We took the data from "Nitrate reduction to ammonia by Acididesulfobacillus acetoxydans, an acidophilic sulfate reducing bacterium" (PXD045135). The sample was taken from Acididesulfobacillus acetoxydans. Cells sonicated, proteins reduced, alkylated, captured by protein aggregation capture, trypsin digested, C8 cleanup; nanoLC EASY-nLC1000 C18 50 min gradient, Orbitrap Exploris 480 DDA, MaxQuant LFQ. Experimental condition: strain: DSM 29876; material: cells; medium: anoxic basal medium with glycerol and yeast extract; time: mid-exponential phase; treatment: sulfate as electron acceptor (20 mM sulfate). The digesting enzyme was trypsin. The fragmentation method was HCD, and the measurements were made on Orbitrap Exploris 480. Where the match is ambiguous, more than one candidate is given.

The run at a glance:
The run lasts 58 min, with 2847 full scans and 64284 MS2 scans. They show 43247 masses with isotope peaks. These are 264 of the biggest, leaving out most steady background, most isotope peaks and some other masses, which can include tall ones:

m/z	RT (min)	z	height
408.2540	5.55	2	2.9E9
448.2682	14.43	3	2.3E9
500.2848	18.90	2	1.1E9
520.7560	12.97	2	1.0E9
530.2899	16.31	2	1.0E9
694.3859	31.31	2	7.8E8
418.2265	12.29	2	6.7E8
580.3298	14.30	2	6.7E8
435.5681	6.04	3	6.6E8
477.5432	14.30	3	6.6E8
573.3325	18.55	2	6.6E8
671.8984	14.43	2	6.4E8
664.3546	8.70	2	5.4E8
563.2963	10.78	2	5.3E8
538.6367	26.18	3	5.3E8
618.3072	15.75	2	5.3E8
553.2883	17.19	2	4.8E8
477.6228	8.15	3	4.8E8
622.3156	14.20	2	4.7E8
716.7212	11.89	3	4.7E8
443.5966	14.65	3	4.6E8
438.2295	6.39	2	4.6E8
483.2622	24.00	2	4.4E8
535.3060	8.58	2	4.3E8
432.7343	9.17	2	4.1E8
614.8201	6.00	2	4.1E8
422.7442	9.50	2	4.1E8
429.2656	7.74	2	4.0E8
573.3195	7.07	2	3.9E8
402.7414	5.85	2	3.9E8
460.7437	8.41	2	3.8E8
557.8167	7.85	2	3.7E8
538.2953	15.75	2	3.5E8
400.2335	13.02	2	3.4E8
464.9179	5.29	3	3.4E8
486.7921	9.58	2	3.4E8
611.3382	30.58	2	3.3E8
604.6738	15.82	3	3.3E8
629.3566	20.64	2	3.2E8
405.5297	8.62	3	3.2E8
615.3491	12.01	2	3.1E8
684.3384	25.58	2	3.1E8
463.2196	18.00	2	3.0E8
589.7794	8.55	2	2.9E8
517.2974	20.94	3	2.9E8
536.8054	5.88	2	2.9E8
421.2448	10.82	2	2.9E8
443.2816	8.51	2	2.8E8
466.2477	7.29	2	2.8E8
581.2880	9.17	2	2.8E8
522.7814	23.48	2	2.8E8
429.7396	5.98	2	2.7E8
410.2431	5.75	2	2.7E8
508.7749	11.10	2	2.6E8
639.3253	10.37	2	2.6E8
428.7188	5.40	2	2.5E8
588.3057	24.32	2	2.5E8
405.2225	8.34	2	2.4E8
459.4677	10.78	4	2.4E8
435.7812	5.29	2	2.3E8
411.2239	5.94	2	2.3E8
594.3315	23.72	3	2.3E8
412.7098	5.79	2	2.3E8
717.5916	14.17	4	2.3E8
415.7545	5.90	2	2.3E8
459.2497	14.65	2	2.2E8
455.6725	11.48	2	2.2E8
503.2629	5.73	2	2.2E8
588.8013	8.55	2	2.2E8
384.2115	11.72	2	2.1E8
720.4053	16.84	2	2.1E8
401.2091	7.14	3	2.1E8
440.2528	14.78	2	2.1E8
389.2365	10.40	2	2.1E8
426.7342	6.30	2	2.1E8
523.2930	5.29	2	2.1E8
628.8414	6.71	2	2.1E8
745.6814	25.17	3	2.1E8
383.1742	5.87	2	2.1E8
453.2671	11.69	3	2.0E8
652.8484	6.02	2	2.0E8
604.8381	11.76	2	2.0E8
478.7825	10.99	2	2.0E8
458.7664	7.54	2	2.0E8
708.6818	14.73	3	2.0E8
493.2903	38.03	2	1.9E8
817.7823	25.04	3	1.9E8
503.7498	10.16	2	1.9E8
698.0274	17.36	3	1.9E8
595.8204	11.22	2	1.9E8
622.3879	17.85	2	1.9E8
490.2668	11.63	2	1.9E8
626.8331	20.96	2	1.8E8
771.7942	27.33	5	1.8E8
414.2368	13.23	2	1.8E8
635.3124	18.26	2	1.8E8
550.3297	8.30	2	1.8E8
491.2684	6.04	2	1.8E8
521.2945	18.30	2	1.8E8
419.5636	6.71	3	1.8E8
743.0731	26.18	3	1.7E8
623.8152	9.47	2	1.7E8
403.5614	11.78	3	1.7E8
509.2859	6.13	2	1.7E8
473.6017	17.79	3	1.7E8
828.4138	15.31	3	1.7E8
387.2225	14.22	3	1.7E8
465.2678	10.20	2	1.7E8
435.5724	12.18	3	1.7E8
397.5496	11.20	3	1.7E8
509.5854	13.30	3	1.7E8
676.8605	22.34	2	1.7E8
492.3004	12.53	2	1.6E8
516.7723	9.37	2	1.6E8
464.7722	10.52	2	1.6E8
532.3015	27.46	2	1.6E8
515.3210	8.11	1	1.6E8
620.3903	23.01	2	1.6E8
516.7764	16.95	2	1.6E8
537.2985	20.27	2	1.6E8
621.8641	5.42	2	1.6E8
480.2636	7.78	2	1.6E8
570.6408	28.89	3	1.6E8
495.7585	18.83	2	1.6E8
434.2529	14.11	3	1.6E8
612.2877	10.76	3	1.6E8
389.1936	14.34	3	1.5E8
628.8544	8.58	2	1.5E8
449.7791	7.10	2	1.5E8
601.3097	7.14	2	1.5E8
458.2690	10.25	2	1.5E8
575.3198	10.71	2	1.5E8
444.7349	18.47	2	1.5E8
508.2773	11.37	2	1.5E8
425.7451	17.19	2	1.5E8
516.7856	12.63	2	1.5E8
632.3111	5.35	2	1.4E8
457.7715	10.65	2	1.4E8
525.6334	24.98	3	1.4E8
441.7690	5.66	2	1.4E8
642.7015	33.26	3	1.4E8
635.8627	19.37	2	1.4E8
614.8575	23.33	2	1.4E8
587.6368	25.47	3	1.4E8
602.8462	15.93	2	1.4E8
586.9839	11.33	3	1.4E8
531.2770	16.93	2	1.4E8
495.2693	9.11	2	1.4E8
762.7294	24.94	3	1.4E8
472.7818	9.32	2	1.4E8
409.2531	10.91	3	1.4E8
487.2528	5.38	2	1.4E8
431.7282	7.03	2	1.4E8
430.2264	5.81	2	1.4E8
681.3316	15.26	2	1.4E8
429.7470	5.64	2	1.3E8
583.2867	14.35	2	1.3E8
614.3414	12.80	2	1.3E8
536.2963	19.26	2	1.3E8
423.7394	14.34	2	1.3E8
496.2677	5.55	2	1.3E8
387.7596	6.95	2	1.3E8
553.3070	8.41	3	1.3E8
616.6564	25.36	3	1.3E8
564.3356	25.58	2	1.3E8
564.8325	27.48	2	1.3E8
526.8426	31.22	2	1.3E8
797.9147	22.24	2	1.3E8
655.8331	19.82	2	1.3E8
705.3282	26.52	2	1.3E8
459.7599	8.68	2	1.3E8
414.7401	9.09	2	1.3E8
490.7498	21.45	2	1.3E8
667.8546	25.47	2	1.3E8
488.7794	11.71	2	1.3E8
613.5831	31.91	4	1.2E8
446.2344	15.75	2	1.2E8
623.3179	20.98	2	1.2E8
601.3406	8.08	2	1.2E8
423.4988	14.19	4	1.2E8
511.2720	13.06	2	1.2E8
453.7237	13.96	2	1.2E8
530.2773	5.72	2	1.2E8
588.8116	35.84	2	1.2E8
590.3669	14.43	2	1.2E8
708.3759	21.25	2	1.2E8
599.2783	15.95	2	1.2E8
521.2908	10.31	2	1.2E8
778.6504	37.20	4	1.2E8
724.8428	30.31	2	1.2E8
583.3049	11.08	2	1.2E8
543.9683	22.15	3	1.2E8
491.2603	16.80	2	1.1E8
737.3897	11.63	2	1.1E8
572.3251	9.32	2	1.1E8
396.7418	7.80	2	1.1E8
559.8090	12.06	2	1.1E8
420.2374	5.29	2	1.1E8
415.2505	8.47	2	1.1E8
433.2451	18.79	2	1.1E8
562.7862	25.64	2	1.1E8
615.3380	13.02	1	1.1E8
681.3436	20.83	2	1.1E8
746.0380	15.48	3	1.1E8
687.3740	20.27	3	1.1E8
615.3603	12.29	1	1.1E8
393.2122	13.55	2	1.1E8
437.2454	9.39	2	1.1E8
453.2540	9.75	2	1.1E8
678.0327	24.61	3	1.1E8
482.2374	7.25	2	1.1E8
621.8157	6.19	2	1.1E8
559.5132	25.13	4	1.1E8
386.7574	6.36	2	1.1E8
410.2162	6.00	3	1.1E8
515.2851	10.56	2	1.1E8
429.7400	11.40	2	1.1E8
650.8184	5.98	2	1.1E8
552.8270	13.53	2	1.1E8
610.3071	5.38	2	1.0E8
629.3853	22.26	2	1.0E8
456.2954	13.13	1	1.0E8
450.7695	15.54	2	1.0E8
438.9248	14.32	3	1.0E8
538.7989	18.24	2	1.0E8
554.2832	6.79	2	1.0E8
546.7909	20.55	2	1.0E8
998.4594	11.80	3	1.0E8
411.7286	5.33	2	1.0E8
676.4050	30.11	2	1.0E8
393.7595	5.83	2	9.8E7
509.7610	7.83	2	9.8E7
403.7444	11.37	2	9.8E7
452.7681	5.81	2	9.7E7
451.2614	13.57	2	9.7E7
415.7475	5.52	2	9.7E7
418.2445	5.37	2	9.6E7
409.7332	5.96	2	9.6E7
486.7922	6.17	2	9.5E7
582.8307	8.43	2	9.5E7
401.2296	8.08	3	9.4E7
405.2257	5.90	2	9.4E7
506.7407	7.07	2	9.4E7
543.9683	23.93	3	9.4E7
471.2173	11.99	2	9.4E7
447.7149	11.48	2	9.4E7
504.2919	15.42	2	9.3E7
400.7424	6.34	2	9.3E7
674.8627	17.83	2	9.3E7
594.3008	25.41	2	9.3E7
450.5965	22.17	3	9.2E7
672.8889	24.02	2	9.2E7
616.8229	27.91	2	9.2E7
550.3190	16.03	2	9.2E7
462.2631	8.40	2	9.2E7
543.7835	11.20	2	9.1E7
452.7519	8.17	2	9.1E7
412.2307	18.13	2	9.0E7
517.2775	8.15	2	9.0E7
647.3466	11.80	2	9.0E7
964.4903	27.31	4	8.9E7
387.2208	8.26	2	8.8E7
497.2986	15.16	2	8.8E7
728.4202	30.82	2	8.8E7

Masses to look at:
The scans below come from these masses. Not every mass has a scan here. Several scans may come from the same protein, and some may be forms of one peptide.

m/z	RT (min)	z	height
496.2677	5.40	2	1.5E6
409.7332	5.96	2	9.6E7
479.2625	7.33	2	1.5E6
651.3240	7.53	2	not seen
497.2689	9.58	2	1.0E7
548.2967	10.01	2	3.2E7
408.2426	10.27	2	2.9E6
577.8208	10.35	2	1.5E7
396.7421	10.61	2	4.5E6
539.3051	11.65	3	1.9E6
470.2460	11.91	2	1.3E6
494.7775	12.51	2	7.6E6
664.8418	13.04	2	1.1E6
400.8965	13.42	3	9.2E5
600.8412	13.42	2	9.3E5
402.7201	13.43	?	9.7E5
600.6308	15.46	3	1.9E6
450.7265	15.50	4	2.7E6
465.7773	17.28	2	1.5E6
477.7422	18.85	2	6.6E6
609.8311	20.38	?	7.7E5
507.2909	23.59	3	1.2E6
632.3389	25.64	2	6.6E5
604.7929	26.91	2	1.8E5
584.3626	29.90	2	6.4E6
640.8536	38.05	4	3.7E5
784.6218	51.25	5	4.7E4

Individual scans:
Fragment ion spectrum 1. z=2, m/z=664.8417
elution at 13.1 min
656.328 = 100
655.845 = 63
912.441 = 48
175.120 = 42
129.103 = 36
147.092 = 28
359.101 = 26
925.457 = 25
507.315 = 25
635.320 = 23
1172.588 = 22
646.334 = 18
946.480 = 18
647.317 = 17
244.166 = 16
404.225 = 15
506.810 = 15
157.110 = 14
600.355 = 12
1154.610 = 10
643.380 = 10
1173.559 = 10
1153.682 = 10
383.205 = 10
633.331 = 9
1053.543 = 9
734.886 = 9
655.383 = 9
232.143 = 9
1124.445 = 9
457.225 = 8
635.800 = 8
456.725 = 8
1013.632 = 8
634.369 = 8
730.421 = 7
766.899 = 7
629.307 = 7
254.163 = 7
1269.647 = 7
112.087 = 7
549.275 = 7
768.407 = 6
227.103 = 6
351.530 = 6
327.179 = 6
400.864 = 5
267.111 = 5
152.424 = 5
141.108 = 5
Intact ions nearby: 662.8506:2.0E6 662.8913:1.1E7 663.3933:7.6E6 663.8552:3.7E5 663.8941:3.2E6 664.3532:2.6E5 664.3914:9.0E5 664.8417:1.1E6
Labelled peaks: 656.328 (precursor-NH3++) | 175.120 (y_1) | 925.457 (b_7) | 946.480 (y_7) | 404.225 (y_3) | 157.110 (y_1-H2O) | 383.205 (b_3) | 254.163 (b_2) | 112.087 (R-NH3 immonium)
Rank 1: RPEWQVEQTR
Est. probability: 99%
Source protein: Bacterial regulatory proteins, tetR family (DEACI_3333, A0A8S0WQJ0)

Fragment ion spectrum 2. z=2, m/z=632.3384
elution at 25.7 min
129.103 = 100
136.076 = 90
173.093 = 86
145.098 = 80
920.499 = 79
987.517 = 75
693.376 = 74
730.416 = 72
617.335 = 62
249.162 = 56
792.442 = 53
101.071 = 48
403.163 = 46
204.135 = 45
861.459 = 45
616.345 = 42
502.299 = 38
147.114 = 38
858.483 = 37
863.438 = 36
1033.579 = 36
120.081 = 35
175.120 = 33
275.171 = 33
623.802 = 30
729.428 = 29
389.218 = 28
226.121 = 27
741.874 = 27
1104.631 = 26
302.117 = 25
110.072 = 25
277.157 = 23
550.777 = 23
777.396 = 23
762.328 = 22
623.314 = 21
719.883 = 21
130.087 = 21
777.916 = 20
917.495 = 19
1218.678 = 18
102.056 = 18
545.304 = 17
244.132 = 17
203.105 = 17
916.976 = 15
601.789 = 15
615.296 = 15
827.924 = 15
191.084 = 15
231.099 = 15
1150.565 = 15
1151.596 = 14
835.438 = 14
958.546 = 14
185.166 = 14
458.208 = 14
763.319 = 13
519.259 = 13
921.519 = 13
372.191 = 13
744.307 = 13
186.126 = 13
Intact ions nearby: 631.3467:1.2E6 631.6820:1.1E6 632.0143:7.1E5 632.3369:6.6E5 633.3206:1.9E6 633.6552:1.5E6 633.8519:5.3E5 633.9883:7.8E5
Labelled peaks: 136.076 (Y immonium) | 987.517 (y_8) | 249.162 (a_2) | 101.071 (Q immonium) | 616.345 (y_5) | 175.120 (y_1) | 729.428 (y_6) | 277.157 (b_2) | 102.056 (E immonium) | 545.304 (y_4)
Rank 1: IYEEIAEQLR
Est. probability: 99%
Source protein: GntR bacterial regulatory protein HTH signature (DEACI_2580, A0A8S0WGP5)
Apparently also in the isolation window: TAATDGYNAIQVGFGEKR/3 at m/z 633.32, with 173.093 (b_2) | 244.132 (b_3) | 693.376 (y_6) | 792.442 (y_7) | 920.499 (y_8) | 1033.579 (y_9)

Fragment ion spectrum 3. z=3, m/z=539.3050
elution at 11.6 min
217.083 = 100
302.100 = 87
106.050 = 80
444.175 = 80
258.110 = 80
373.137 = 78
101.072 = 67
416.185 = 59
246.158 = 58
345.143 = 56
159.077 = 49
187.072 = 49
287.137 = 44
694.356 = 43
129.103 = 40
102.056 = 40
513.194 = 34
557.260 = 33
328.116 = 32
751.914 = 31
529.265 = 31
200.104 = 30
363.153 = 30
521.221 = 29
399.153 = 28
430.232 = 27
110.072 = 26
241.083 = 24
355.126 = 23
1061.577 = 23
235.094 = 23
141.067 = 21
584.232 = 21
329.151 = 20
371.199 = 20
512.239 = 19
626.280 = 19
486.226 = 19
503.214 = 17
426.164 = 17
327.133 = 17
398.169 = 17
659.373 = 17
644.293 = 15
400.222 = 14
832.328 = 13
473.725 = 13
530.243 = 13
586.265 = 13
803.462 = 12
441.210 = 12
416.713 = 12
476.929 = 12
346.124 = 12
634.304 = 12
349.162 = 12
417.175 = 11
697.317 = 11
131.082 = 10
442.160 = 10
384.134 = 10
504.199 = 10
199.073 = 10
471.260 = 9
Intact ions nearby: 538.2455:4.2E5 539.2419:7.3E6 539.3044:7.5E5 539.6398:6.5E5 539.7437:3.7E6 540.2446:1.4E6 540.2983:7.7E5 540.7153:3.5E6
Labelled peaks: 101.072 (Q immonium) | 129.103 (y_1-H2O) | 102.056 (E immonium) | 751.914 (y_16++) | 430.232 (y_4) | 110.072 (H immonium) | 1061.577 (y_11) | 659.373 (y_14++)
Rank 1: IGQGAKPGIGGHLPGEK
Est. probability: 90%
Source protein: glutamate synthase (NADPH) (DEACI_1341, A0A8S0W2H4)
Apparently also in the isolation window: ADDAALSAQES/2 at m/z 539.24, with 106.050 (y_1) | 187.072 (b_2) | 235.094 (y_2) | 302.100 (b_3) | 363.153 (y_3) | 373.137 (b_4) | 444.175 (b_5) | 521.221 (y_5) | 557.260 (b_6) | 634.304 (y_6) | 644.293 (b_7)

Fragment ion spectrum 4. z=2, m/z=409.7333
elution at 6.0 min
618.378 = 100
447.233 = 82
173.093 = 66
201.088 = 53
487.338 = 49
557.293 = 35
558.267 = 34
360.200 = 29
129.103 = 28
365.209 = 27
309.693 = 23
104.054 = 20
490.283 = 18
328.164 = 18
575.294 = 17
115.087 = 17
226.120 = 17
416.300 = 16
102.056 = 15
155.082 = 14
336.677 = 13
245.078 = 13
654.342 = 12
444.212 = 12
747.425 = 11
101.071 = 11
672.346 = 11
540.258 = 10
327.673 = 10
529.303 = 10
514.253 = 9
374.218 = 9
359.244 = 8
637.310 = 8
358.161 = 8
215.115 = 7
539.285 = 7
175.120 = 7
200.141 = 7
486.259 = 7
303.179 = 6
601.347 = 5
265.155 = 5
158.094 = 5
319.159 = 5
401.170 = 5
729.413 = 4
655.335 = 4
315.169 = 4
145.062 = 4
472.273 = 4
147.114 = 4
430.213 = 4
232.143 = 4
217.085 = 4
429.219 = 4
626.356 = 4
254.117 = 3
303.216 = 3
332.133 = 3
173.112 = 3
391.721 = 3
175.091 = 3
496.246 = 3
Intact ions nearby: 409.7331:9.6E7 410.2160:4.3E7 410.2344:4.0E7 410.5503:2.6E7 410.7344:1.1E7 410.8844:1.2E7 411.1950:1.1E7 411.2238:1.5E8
Labelled peaks: 618.378 (y_5) | 173.093 (a_2) | 201.088 (b_2) | 487.338 (y_4) | 129.103 (y_1-H2O) | 365.209 (y_6-H2O++) | 309.693 (y_5++) | 104.054 (M immonium) | 328.164 (b_6-NH3++) | 416.300 (y_3) | 102.056 (E immonium) | 336.677 (b_6++) | 654.342 (b_6-H2O) | 747.425 (y_6) | 672.346 (b_6) | 327.673 (b_6-H2O++) | 374.218 (y_6++) | 601.347 (y_5-NH3) | 729.413 (y_6-H2O) | 655.335 (b_6-NH3) | 472.273 (int MALR) | 147.114 (y_1) | 303.216 (y_2) | 332.133 (b_3)
Rank 1: AEMALRK
Est. probability: 99%
Source protein: ATP synthase epsilon chain (atpC, A0A8S0Y1N7)
Apparently also in the isolation window: AKDELPQSGAGR/3 at m/z 410.22, with 175.120 (y_1) | 200.141 (b_2) | 232.143 (y_2) | 303.179 (y_3) | 315.169 (b_3) | 360.200 (y_4) | 444.212 (b_4) | 447.233 (y_5) | 557.293 (b_5) | 575.294 (y_6)

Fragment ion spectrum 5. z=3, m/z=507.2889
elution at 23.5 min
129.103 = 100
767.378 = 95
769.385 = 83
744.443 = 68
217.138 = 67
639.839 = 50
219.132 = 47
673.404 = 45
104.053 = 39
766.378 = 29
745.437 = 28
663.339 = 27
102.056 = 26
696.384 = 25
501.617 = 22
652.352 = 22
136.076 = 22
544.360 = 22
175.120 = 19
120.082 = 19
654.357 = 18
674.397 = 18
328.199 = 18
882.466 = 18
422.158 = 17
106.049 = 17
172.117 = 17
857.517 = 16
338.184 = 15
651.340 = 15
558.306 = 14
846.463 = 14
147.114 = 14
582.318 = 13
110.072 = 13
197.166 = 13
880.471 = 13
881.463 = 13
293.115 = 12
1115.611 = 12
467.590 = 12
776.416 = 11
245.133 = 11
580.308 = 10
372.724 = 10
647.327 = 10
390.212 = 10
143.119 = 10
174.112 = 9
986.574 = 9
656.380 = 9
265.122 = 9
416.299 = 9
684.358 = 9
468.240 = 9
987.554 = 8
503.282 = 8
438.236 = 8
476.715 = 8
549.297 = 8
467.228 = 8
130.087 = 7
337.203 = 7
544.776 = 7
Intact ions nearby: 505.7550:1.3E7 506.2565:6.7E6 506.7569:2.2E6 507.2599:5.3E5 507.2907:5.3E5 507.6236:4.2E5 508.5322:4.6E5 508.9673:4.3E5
Labelled peaks: 129.103 (y_1-H2O) | 744.443 (y_6) | 639.839 (y_10++) | 673.404 (y_5) | 663.339 (b_5) | 102.056 (E immonium) | 696.384 (y_11++) | 501.617 (precursor-NH3+++) | 136.076 (Y immonium) | 544.360 (y_4) | 328.199 (y_5-H2O++) | 422.158 (int YEE) | 857.517 (y_7) | 558.306 (y_9++) | 147.114 (y_1) | 1115.611 (y_9) | 776.416 (b_6) | 372.724 (y_6++) | 986.574 (y_8) | 656.380 (y_5-NH3) | 416.299 (y_3) | 549.297 (y_9-H2O++) | 130.087 (y_1-NH3) | 337.203 (y_5++)
Rank 1: KIYEEIAEQLRK
Est. probability: 99%
Source protein: GntR bacterial regulatory protein HTH signature (DEACI_2580, A0A8S0WGP5)

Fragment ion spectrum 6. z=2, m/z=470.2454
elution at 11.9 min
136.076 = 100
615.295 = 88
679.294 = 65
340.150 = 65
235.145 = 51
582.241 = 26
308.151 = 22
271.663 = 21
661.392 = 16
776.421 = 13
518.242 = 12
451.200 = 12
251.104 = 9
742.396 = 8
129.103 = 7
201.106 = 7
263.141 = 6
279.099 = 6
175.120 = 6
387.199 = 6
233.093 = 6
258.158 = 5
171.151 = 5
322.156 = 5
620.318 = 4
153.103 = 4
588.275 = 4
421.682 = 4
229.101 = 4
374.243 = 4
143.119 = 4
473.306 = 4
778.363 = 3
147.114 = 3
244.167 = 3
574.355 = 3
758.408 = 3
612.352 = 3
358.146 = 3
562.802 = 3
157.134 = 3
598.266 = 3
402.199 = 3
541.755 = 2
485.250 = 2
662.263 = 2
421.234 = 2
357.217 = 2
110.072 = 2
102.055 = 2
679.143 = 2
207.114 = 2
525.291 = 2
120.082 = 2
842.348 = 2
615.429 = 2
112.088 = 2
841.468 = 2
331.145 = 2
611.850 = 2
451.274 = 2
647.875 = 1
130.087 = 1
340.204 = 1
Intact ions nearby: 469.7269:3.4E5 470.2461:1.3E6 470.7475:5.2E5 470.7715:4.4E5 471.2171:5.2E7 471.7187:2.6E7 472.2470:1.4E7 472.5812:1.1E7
Labelled peaks: 136.076 (Y immonium) | 661.392 (y_6) | 776.421 (y_7) | 251.104 (a_2) | 129.103 (y_1-H2O) | 279.099 (b_2) | 374.243 (y_3) | 473.306 (y_4) | 147.114 (y_1) | 574.355 (y_5) | 758.408 (y_7-H2O) | 402.199 (int STVN) | 357.217 (y_3-NH3) | 130.087 (y_1-NH3)
Rank 1: YDSTVNLK
Est. probability: 99%
Source protein: CBS domain (DEACI_0209, A0A8S0W586)

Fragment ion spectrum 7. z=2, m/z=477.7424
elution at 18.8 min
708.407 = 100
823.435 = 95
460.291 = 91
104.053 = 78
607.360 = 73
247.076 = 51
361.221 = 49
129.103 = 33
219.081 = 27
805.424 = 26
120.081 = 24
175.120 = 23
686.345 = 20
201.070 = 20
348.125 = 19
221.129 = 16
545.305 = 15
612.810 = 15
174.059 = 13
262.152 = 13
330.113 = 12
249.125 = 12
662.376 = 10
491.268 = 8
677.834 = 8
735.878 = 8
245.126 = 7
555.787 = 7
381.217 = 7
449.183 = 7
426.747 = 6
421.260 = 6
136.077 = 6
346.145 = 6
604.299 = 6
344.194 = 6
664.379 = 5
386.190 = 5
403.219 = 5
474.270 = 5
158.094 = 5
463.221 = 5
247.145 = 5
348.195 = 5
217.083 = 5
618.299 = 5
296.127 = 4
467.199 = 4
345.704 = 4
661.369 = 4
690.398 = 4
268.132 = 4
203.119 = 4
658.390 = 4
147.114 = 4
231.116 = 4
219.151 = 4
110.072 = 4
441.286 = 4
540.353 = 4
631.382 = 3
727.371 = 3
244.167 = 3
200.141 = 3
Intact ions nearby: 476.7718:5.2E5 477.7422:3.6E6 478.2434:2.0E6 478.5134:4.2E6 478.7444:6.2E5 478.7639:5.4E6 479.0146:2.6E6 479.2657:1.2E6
Labelled peaks: 708.407 (y_6) | 823.435 (y_7) | 460.291 (y_4) | 104.053 (M immonium) | 607.360 (y_5) | 247.076 (b_2) | 361.221 (y_3) | 219.081 (a_2) | 805.424 (y_7-H2O) | 120.081 (F immonium) | 175.120 (y_1) | 348.125 (b_3) | 221.129 (int TF-CO) | 262.152 (y_2) | 330.113 (b_3-H2O) | 249.125 (int TF) | 245.126 (y_2-NH3) | 344.194 (y_3-NH3) | 403.219 (y_7-H2O++) | 158.094 (y_1-NH3) | 463.221 (int DTFV) | 247.145 (int FV) | 348.195 (int TFV) | 217.083 (int DT) | 345.704 (y_6-H2O++) | 690.398 (y_6-H2O) | 231.116 (int TF-H2O) | 219.151 (int FV-CO)
Rank 1: MDTFVVSR
Est. probability: 99%
Source protein: RNA polymerase sigma factor 54 interaction domain protein (DEACI_1802, A0A8S0W7U7)

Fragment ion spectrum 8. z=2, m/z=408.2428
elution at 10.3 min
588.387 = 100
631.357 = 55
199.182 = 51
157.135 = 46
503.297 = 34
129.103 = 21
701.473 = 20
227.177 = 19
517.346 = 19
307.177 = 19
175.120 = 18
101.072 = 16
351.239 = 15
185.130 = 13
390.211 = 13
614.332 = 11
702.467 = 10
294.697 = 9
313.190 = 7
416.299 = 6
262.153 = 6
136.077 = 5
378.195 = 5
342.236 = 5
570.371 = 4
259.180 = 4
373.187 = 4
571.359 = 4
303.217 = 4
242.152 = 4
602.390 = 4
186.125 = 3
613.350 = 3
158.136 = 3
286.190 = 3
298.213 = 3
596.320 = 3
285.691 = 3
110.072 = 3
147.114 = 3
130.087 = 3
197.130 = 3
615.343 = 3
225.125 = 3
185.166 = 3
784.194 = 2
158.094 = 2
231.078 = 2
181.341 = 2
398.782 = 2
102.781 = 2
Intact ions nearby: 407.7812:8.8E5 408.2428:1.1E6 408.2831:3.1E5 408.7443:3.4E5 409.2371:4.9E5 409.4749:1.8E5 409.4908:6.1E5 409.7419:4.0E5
Labelled peaks: 631.357 (y_5) | 157.135 (a_2) | 503.297 (y_4) | 307.177 (y_5-H2O++) | 175.120 (y_1) | 101.072 (Q immonium) | 185.130 (b_2) | 390.211 (y_3) | 614.332 (y_5-NH3) | 313.190 (b_3) | 262.153 (y_2) | 373.187 (y_3-NH3) | 613.350 (y_5-H2O) | 158.136 (a_2 isotope) | 158.094 (y_1-NH3)
Rank 1: ALQLQSR
Est. probability: 99%
Source protein: Riboflavin synthase (DEACI_2502, A0A8S0VXE9)

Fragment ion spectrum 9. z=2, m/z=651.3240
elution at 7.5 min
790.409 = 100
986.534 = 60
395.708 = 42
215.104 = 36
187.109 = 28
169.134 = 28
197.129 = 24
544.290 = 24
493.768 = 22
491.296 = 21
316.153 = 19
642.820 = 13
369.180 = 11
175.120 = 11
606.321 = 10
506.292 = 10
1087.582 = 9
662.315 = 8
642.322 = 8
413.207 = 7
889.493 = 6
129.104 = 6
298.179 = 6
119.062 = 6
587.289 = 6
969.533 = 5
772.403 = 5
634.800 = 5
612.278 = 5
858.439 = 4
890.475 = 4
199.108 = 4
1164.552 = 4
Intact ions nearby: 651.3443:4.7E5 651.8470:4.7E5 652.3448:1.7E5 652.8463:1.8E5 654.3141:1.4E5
Labelled peaks: 986.534 (y_9) | 544.290 (y_5) | 493.768 (y_9++) | 642.820 (precursor-NH3++) | 175.120 (y_1) | 642.322 (precursor-H2O++)
Rank 1: AEDIIESGQSPR
Est. probability: 80%
Alternatives: other (20%)
Source protein: ROK family (DEACI_0043, A0A8S0VYJ7), if the peptide is right

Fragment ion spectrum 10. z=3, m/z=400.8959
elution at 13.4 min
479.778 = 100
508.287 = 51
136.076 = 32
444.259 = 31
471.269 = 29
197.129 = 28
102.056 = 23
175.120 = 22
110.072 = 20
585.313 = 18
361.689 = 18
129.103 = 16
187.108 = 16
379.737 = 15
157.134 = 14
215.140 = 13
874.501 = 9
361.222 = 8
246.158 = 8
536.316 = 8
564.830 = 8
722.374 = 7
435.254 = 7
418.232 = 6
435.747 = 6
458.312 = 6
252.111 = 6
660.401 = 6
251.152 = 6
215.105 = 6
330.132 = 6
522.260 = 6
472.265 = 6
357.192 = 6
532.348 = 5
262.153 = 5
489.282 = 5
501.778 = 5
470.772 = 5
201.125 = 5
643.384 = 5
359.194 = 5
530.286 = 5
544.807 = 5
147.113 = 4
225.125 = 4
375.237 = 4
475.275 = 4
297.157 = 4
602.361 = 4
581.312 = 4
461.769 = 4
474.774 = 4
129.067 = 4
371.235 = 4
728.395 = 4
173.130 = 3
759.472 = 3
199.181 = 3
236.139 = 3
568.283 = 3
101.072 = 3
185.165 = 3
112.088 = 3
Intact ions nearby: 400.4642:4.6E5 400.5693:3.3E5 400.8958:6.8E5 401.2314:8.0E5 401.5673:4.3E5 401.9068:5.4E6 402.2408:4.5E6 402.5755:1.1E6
Labelled peaks: 479.778 (y_8++) | 444.259 (y_7++) | 471.269 (y_4-H2O) | 102.056 (a_1) | 175.120 (y_1) | 187.108 (int VS) | 379.737 (y_6++) | 215.140 (a_2) | 361.222 (y_3) | 536.316 (y_9++) | 435.254 (y_7-H2O++) | 435.747 (y_7-NH3++) | 357.192 (int AER) | 262.153 (y_2) | 489.282 (y_4) | 470.772 (y_8-H2O++) | 225.125 (b_2-H2O) | 602.361 (y_5) | 581.312 (b_5-H2O) | 236.139 (y_4-H2O++) | 101.072 (Q immonium) | 112.088 (R-NH3 immonium)
Rank 1: ELAERLQVSR
Est. probability: 99%
Source protein: GntR bacterial regulatory protein HTH signature (DEACI_2580, A0A8S0WGP5)
Apparently also in the isolation window: KTEYELLHNPQAR/4 at m/z 400.46, with 246.158 (y_2) | 359.194 (b_3) | 522.260 (b_4) | 585.313 (y_5) | 722.374 (y_6)

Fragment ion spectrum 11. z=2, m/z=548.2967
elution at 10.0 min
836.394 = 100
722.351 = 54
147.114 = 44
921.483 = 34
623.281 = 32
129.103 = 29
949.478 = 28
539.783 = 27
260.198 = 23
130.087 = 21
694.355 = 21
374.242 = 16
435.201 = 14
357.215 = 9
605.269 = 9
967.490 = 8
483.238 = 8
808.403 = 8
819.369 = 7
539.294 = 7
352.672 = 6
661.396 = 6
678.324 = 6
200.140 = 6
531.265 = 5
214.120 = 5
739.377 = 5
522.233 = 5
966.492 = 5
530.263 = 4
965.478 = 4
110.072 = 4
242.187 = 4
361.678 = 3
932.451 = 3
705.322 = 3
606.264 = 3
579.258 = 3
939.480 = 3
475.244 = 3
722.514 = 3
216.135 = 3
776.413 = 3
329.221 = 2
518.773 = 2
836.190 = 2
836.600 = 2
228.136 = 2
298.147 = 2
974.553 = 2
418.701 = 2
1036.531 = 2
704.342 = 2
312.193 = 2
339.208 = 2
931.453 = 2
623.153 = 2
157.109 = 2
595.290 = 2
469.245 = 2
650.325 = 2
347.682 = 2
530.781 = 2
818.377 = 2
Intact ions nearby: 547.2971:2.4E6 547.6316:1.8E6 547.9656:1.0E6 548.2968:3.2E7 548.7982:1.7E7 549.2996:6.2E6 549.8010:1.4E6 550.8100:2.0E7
Compared with scan 6, the neutral mass is about 156.10 Da heavier. Shared peaks include that scan's y_1, y_3, y_6 and y_7. Moved by the same mass: that scan's b_2 to 435.201 (b_3 here).
Labelled peaks: 836.394 (b_7) | 722.351 (b_6) | 147.114 (y_1) | 921.483 (a_8) | 623.281 (b_5) | 129.103 (y_1-H2O) | 949.478 (b_8) | 539.783 (precursor-NH3++) | 260.198 (y_2) | 130.087 (y_1-NH3) | 694.355 (a_6) | 374.242 (y_3) | 435.201 (b_3) | 357.215 (y_3-NH3) | 605.269 (b_5-H2O) | 808.403 (a_7) | 819.369 (b_7-NH3) | 539.294 (precursor-H2O++) | 352.672 (b_6-H2O++) | 661.396 (y_6) | 200.140 (int NL-CO) | 214.120 (int VN) | 522.233 (b_4) | 242.187 (y_2-H2O) | 361.678 (b_6++) | 932.451 (b_8-NH3) | 705.322 (b_6-NH3) | 939.480 (y_8) | 475.244 (b_8++) | 776.413 (y_7) | 228.136 (int NL) | 418.701 (b_7++) | 704.342 (b_6-H2O) | 595.290 (a_5) | 818.377 (b_7-H2O)
Rank 1: RYDSTVNLK
Est. probability: 99%
Source protein: CBS domain (DEACI_0209, A0A8S0W586)

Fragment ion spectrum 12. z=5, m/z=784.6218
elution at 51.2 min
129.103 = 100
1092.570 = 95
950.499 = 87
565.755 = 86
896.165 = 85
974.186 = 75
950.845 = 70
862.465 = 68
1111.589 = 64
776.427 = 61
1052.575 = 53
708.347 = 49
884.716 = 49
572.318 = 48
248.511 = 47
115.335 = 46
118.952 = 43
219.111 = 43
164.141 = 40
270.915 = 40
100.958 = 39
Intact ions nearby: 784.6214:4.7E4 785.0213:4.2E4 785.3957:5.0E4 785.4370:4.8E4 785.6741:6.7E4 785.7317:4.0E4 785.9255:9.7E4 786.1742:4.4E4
Labelled peaks: no ion series assigned
Rank 1: no peptide assigned

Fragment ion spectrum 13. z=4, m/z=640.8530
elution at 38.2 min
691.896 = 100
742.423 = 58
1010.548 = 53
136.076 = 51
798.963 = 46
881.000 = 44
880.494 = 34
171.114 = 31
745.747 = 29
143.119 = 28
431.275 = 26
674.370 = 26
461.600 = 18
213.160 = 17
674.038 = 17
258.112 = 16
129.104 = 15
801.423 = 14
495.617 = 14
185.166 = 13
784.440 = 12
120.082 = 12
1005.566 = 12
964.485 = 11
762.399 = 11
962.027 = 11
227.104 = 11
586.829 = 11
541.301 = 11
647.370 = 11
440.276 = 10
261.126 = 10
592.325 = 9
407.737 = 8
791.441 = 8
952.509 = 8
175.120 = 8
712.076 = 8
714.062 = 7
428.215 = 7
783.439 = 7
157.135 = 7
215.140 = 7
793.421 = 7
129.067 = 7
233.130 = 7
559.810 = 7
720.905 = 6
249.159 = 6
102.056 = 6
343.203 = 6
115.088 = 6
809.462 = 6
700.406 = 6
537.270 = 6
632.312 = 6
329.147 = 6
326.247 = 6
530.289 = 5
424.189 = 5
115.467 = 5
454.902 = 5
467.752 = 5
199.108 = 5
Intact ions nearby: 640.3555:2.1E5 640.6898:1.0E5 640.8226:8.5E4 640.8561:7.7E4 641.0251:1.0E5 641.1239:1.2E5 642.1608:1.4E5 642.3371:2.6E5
Labelled peaks: 691.896 (y_11++) | 742.423 (y_12++) | 1010.548 (y_16++) | 136.076 (Y immonium) | 798.963 (y_13++) | 881.000 (y_14++ isotope) | 880.494 (y_14++) | 171.114 (b_2) | 143.119 (a_2) | 431.275 (y_3) | 674.370 (y_16+++ isotope) | 461.600 (y_11+++) | 674.038 (y_16+++) | 258.112 (int AGE) | 801.423 (b_8) | 964.485 (b_9) | 962.027 (y_15++) | 586.829 (y_9++) | 541.301 (b_6) | 261.126 (int PY) | 175.120 (y_1) | 428.215 (b_5) | 215.140 (int IT) | 129.067 (int AG) | 233.130 (int PY-CO) | 102.056 (E immonium) | 329.147 (int AAGE) | 530.289 (y_8++) | 424.189 (int PYY) | 199.108 (int TP)
Rank 1: VAAGEIPYYITPIIERVEDKQR
Est. probability: 99%
Source protein: Methyl-accepting chemotaxis (MCP) signaling domain protein (DEACI_0302, A0A8S0X739)

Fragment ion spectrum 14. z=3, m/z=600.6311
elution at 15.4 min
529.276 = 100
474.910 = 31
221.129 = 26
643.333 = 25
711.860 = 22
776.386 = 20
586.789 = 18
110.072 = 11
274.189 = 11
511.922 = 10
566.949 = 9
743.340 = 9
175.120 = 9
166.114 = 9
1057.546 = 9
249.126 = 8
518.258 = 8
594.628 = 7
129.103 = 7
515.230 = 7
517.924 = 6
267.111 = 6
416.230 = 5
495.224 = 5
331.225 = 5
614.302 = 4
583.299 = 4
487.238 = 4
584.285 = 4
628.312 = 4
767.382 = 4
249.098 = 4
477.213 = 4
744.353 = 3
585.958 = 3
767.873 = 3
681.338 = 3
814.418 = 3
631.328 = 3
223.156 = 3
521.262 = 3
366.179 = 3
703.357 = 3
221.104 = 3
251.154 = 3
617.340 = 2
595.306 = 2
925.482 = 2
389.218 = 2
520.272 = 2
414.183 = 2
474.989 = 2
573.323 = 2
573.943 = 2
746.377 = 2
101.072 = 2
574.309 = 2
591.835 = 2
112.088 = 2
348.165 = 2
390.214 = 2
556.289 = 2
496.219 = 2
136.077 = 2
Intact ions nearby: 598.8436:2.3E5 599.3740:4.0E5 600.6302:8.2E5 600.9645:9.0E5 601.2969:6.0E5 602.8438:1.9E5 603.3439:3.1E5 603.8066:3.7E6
Labelled peaks: 529.276 (y_9++) | 474.910 (y_12+++) | 221.129 (a_2) | 643.333 (y_11++) | 711.860 (y_12++) | 776.386 (y_13++) | 586.789 (y_10++) | 110.072 (H immonium) | 566.949 (y_14+++) | 743.340 (b_6) | 175.120 (y_1) | 166.114 (y_2++) | 1057.546 (y_9) | 249.126 (b_2) | 518.258 (y_13+++ isotope) | 594.628 (precursor-H2O+++) | 515.230 (b_4) | 517.924 (y_13+++) | 267.111 (int EH) | 416.230 (y_7++) | 495.224 (int EHID) | 331.225 (y_2) | 614.302 (y_5-NH3) | 628.312 (b_5) | 767.382 (y_13-H2O++) | 249.098 (int EH-H2O) | 767.873 (y_13-NH3++) | 814.418 (y_7-NH3) | 631.328 (y_5) | 223.156 (int HI-CO) | 366.179 (int HID) | 251.154 (int HI) | 520.272 (y_9-H2O++) | 414.183 (int FEH) | 574.309 (y_4) | 112.088 (R-NH3 immonium)
Rank 1: TFEHIDPETVGNERR
Est. probability: 99%
Source protein: Citramalate synthase (DEACI_0065, A0A8S0VVG6)

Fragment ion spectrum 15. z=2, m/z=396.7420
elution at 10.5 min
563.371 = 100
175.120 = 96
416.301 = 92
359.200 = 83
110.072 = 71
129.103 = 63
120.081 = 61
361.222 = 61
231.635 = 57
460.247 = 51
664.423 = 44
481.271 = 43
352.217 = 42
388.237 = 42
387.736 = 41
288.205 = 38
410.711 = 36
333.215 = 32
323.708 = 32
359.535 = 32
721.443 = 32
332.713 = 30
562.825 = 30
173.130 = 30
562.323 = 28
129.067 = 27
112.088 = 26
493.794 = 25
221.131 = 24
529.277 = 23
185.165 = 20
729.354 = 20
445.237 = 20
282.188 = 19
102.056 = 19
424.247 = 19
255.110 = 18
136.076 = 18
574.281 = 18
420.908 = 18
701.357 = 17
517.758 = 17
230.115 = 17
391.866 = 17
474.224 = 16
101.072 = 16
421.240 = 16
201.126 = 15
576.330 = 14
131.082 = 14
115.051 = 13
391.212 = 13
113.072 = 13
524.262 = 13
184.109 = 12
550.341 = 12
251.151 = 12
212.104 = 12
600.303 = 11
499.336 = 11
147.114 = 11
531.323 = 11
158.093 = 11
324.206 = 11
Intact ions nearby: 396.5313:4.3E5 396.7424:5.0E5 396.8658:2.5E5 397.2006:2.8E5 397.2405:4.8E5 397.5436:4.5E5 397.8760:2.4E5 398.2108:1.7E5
Labelled peaks: 563.371 (y_4) | 175.120 (y_1) | 416.301 (y_3) | 120.081 (F immonium) | 361.222 (y_6++) | 664.423 (y_5) | 352.217 (y_6-H2O++) | 387.736 (precursor-H2O++) | 288.205 (y_2) | 323.708 (y_5-H2O++) | 721.443 (y_6) | 332.713 (y_5++) | 129.067 (b_2) | 112.088 (R-NH3 immonium) | 282.188 (y_4++) | 230.115 (b_3) | 101.072 (a_2) | 212.104 (b_3-H2O) | 158.093 (y_1-NH3)
Rank 1: AGTFKLR
Est. probability: 99%
Source protein: ATP synthase epsilon chain (atpC, A0A8S0Y1N7)

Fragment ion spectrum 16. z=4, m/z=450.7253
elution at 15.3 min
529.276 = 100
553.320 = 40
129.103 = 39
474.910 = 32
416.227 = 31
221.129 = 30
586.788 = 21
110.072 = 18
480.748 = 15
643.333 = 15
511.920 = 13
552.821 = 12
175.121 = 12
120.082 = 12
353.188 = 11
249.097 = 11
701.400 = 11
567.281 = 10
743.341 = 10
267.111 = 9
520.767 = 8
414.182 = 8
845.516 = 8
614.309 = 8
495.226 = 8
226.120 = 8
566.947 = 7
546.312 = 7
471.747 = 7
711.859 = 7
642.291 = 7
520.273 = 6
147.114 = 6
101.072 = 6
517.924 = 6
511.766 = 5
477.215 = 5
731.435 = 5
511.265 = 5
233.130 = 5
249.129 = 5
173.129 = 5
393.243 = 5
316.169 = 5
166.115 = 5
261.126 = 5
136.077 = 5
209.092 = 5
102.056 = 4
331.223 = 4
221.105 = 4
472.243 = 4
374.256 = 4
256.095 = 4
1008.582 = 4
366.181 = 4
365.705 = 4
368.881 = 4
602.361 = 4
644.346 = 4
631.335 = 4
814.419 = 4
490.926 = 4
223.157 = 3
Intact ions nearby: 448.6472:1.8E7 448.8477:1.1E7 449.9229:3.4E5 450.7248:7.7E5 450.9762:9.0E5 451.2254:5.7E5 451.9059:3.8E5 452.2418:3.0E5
The same neutral mass as scan 14, in a different charge state and at about the same time. The peaks in common include scan 14's y_7++, y_9++, y_10++, y_11++, y_12++, y_12+++, y_13+++ and y_14+++.
Labelled peaks: 529.276 (y_9++) | 474.910 (y_12+++) | 416.227 (y_7++) | 221.129 (a_2) | 586.788 (y_10++) | 110.072 (H immonium) | 480.748 (y_8++) | 643.333 (y_11++) | 175.121 (y_1) | 120.082 (F immonium) | 353.188 (y_9+++) | 249.097 (int EH-H2O) | 567.281 (y_14+++ isotope) | 743.341 (b_6) | 267.111 (int EH) | 520.767 (y_9-NH3++) | 414.182 (int FEH) | 614.309 (y_5-NH3) | 495.226 (int EHID) | 566.947 (y_14+++) | 471.747 (y_8-H2O++) | 711.859 (y_12++) | 520.273 (y_9-H2O++) | 517.924 (y_13+++) | 249.129 (b_2) | 316.169 (y_5++) | 166.115 (y_2++) | 102.056 (E immonium) | 331.223 (y_2) | 472.243 (y_8-NH3++) | 366.181 (int HID) | 365.705 (y_6++) | 631.335 (y_5) | 814.419 (y_7-NH3)
Rank 1: TFEHIDPETVGNERR
Est. probability: 99%
Source protein: Citramalate synthase (DEACI_0065, A0A8S0VVG6)

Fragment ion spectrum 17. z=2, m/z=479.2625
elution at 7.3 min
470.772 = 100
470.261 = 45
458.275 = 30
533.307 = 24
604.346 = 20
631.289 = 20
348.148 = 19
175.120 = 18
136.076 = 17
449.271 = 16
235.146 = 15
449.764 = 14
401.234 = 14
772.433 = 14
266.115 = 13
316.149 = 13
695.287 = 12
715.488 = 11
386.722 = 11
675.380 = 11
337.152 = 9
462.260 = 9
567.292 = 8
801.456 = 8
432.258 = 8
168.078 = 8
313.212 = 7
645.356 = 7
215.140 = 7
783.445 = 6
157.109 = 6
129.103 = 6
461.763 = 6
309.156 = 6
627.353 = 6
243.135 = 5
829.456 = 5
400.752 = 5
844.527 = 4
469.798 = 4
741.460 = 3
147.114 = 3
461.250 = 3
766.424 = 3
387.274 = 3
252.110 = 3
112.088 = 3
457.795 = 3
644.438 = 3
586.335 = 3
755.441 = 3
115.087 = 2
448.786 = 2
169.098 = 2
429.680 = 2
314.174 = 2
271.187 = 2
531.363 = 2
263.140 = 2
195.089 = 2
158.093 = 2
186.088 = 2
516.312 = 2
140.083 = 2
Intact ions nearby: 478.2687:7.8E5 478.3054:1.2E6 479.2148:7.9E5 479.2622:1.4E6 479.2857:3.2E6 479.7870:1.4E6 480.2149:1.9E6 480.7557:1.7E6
Labelled peaks: 470.261 (precursor-H2O++) | 533.307 (y_5) | 604.346 (y_6) | 772.433 (y_8) | 266.115 (b_3-NH3) | 386.722 (y_8++) | 675.380 (y_7) | 337.152 (b_4-NH3) | 432.258 (y_4) | 168.078 (b_2-H2O) | 829.456 (y_9) | 112.088 (R-NH3 immonium) | 586.335 (y_6-H2O) | 158.093 (a_2) | 186.088 (b_2)
Rank 1: QGPAATGRLS
Est. probability: 99%
Source protein: Methyl-accepting chemotaxis (MCP) signaling domain protein (DEACI_0302, A0A8S0X739)
Apparently also in the isolation window: RREEVLR/2 at m/z 479.29, with 175.120 (y_1) | 313.212 (b_2) | 387.274 (y_3) | 645.356 (y_5) | 783.445 (b_6) | 801.456 (y_6)

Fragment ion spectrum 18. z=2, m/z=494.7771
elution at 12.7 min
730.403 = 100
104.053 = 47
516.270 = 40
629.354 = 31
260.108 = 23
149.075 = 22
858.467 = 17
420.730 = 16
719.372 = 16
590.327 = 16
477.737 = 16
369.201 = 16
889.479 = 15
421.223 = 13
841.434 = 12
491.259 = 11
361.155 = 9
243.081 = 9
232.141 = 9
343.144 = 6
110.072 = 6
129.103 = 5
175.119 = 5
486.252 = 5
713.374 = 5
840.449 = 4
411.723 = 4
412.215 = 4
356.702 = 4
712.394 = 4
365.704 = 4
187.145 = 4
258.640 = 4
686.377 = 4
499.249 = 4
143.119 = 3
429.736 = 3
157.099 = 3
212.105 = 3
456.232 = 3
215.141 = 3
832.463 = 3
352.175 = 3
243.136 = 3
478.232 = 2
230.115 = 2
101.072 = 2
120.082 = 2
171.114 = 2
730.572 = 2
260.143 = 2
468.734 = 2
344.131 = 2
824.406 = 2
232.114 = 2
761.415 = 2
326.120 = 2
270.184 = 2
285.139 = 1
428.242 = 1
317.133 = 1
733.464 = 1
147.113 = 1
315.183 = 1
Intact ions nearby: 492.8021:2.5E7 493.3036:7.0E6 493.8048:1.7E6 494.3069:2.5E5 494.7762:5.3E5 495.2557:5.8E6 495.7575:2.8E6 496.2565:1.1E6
Labelled peaks: 719.372 (y_6) | 590.327 (y_5) | 889.479 (y_8) | 491.259 (y_4) | 129.103 (a_2) | 175.119 (y_1) | 713.374 (b_7) | 157.099 (b_2) | 832.463 (y_7) | 101.072 (Q immonium) | 270.184 (b_3)
Rank 1: VGLEVSQTR
Est. probability: 90%
Source protein: glutamate synthase (NADPH) (DEACI_1341, A0A8S0W2H4)
Apparently also in the isolation window: MQTIFHGR/2 at m/z 495.26, with 232.141 (y_2) | 260.108 (b_2) | 361.155 (b_3) | 369.201 (y_3) | 516.270 (y_4) | 629.354 (y_5) | 730.403 (y_6) | 858.467 (y_7)

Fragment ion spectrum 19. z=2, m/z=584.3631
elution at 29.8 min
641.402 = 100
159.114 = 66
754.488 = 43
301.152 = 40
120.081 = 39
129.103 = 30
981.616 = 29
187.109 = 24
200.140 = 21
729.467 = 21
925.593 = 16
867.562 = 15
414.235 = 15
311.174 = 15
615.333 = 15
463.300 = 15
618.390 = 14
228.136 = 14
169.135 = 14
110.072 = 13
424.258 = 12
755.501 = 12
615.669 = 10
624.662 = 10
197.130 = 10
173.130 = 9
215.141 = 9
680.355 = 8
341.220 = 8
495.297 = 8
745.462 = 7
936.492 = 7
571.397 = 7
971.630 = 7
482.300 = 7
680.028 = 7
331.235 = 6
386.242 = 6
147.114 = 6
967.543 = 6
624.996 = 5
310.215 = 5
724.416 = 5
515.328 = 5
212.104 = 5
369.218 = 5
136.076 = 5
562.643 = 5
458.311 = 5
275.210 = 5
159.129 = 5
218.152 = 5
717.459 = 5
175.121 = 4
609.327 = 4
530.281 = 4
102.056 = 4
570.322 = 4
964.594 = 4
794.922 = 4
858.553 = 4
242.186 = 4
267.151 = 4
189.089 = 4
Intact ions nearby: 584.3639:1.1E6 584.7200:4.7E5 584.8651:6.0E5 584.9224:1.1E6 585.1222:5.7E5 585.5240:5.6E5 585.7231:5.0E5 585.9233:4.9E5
Labelled peaks: 641.402 (y_6) | 159.114 (a_2) | 754.488 (y_7) | 301.152 (b_3) | 129.103 (y_1-H2O) | 981.616 (y_9) | 187.109 (b_2) | 200.140 (y_2-H2O) | 867.562 (y_8) | 414.235 (b_4) | 311.174 (int PNV) | 228.136 (int NL) | 424.258 (int LPNV) | 341.220 (int NLL) | 495.297 (int PNVLA) | 331.235 (y_3) | 386.242 (a_4) | 147.114 (y_1) | 212.104 (int PN) | 218.152 (y_2) | 964.594 (y_9-NH3)
Rank 1: SVNLLPNVLAK
Est. probability: 99%
Source protein: D-alanine aminotransferase (DEACI_1381, A0A8S0VWN3)

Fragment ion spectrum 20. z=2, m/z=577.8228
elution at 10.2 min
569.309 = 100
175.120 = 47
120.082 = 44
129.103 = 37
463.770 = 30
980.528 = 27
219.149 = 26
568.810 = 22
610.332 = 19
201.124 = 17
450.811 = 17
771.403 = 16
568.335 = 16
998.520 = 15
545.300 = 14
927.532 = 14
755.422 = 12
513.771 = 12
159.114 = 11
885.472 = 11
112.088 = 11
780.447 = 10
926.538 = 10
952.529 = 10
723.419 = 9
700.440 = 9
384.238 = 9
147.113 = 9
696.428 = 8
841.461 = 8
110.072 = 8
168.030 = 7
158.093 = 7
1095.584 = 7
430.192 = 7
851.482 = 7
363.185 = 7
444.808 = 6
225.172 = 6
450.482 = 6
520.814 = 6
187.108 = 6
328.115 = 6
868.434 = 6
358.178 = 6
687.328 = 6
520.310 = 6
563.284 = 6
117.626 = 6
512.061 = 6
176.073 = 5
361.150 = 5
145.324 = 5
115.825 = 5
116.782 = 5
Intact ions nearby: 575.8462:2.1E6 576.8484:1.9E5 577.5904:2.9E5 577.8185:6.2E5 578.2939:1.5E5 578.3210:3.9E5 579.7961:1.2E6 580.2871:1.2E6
Labelled peaks: 569.309 (precursor-NH3++) | 175.120 (y_1) | 980.528 (b_9) | 568.810 (precursor-H2O++) | 610.332 (b_5) | 771.403 (y_7) | 998.520 (y_9) | 545.300 (y_5) | 112.088 (R-NH3 immonium) | 780.447 (b_7) | 952.529 (a_9) | 723.419 (b_6) | 384.238 (b_3) | 158.093 (y_1-NH3) | 851.482 (b_8) | 868.434 (y_8-NH3) | 358.178 (y_3-NH3)
Rank 1: RLNPEIGAER
Est. probability: 99%
Source protein: glutamate synthase (NADPH) (DEACI_1341, A0A8S0W2H4)

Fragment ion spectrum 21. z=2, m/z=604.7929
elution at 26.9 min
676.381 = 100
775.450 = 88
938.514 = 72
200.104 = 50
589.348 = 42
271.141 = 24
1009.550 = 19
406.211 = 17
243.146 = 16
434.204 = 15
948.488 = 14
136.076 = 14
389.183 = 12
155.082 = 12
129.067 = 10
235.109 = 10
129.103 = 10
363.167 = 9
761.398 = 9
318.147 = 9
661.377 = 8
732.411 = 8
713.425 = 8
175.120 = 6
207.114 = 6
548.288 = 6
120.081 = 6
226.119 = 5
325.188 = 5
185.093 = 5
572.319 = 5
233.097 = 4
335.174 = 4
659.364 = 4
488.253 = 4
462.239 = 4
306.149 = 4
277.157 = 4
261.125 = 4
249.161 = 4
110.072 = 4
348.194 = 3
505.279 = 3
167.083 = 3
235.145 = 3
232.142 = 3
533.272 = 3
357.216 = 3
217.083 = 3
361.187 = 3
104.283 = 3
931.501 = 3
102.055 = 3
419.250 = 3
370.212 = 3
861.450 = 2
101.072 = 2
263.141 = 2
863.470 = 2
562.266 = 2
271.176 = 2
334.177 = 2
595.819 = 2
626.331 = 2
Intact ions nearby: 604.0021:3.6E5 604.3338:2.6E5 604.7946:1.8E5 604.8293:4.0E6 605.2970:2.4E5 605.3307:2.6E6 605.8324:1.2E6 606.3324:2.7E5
Labelled peaks: 948.488 (y_8) | 661.377 (y_5) | 732.411 (y_6) | 175.120 (y_1) | 548.288 (y_4) | 233.097 (a_2) | 102.055 (a_1) | 419.250 (y_3) | 861.450 (y_7)
Rank 1: EMSEALEIMR
Est. probability: 90%
Source protein: GntR bacterial regulatory protein HTH signature (DEACI_2580, A0A8S0WGP5)
Apparently also in the isolation window: AGAAYVSPFLGR/2 at m/z 604.83, with 129.067 (b_2) | 200.104 (b_3) | 232.142 (y_2) | 271.141 (b_4) | 434.204 (b_5) | 533.272 (b_6) | 589.348 (y_5) | 676.381 (y_6) | 775.450 (y_7) | 938.514 (y_8) | 1009.550 (y_9)

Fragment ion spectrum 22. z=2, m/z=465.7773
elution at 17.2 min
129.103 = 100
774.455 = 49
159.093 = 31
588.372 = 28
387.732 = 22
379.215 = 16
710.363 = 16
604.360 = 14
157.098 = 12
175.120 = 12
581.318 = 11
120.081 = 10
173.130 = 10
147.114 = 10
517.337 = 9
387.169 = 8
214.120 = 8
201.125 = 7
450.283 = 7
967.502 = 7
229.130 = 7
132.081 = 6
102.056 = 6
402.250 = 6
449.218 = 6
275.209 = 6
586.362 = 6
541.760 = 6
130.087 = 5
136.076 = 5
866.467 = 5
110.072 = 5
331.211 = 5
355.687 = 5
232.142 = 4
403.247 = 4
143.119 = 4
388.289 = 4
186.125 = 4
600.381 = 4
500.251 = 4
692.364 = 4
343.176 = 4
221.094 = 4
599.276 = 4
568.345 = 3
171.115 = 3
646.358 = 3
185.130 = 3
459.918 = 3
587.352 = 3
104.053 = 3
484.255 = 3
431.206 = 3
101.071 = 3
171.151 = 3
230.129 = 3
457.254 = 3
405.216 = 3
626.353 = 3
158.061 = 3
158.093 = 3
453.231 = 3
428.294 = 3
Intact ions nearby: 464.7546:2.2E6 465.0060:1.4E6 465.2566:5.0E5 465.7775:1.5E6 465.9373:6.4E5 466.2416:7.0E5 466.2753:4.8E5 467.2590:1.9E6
Labelled peaks: 129.103 (a_2) | 774.455 (y_6) | 159.093 (W immonium) | 588.372 (y_5) | 387.732 (y_6++) | 379.215 (y_6-NH3++) | 157.098 (b_2) | 147.114 (y_1) | 517.337 (y_4) | 387.169 (int WAE) | 102.056 (E immonium) | 275.209 (y_2) | 130.087 (y_1-NH3) | 388.289 (y_3) | 500.251 (int WAEL) | 343.176 (b_3)
Rank 1: GVWAELKK
Est. probability: 99%
Source protein: Protein translocase subunit SecE (secE, A0A8S0XV98)
Apparently also in the isolation window: KTVVTGVEMFRK/3 at m/z 465.60, with 450.283 (y_3) | 586.362 (b_6) | 710.363 (y_5) | 967.502 (y_8)

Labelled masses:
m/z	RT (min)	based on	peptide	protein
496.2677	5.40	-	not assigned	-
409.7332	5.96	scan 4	AEMALRK	atpC
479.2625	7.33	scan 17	QGPAATGRLS	Methyl-accepting chemotaxis (MCP) signaling domain protein (A0A8S0X739)
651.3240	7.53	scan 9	AEDIIESGQSPR (uncertain)	ROK family (A0A8S0VYJ7), if the peptide is right
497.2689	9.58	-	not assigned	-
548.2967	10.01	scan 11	RYDSTVNLK	CBS domain (A0A8S0W586)
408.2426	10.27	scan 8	ALQLQSR	Riboflavin synthase (A0A8S0VXE9)
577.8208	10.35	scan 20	RLNPEIGAER	glutamate synthase (NADPH) (A0A8S0W2H4)
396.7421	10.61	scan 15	AGTFKLR	atpC
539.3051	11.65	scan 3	IGQGAKPGIGGHLPGEK	glutamate synthase (NADPH) (A0A8S0W2H4)
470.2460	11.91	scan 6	YDSTVNLK	CBS domain (A0A8S0W586)
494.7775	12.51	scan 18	VGLEVSQTR	glutamate synthase (NADPH) (A0A8S0W2H4)
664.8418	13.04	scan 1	RPEWQVEQTR	Bacterial regulatory proteins, tetR family (A0A8S0WQJ0)
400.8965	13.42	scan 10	ELAERLQVSR	GntR bacterial regulatory protein HTH signature (A0A8S0WGP5)
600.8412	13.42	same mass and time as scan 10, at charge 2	ELAERLQVSR	GntR bacterial regulatory protein HTH signature (A0A8S0WGP5)
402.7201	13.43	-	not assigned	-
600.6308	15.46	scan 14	TFEHIDPETVGNERR	Citramalate synthase (A0A8S0VVG6)
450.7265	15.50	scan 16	TFEHIDPETVGNERR	Citramalate synthase (A0A8S0VVG6)
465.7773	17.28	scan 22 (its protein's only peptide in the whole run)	GVWAELKK	secE (rests on one peptide)
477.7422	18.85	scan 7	MDTFVVSR	RNA polymerase sigma factor 54 interaction domain protein (A0A8S0W7U7)
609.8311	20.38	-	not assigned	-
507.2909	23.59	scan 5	KIYEEIAEQLRK	GntR bacterial regulatory protein HTH signature (A0A8S0WGP5)
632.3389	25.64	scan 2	IYEEIAEQLR	GntR bacterial regulatory protein HTH signature (A0A8S0WGP5)
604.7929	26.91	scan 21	EMSEALEIMR	GntR bacterial regulatory protein HTH signature (A0A8S0WGP5)
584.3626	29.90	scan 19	SVNLLPNVLAK	D-alanine aminotransferase (A0A8S0VWN3)
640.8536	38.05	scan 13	VAAGEIPYYITPIIERVEDKQR	Methyl-accepting chemotaxis (MCP) signaling domain protein (A0A8S0X739)
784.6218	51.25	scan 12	not assigned	-

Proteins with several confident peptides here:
- Scans 2, 5, 10 and 21: 4 peptides of GntR bacterial regulatory protein HTH signature (DEACI_2580, A0A8S0WGP5). These scans cover residues 13-24, 42-51 and 129-138 of its 237 residues.
- Scans 3, 18 and 20: 3 peptides of glutamate synthase (NADPH) (DEACI_1341, A0A8S0W2H4). These scans cover residues 241-266 and 437-446 of its 500 residues.
- Scans 4 and 15: 2 peptides of ATP synthase epsilon chain (atpC, A0A8S0Y1N7). These scans cover residues 2-8 and 117-123 of its 138 residues.
- Scans 6 and 11: 2 peptides of CBS domain (DEACI_0209, A0A8S0W586). These scans cover residues 80-88 of its 151 residues.
- Scans 13 and 17: 2 peptides of Methyl-accepting chemotaxis (MCP) signaling domain protein (DEACI_0302, A0A8S0X739). These scans cover residues 483-504 and 557-566 of its 566 residues.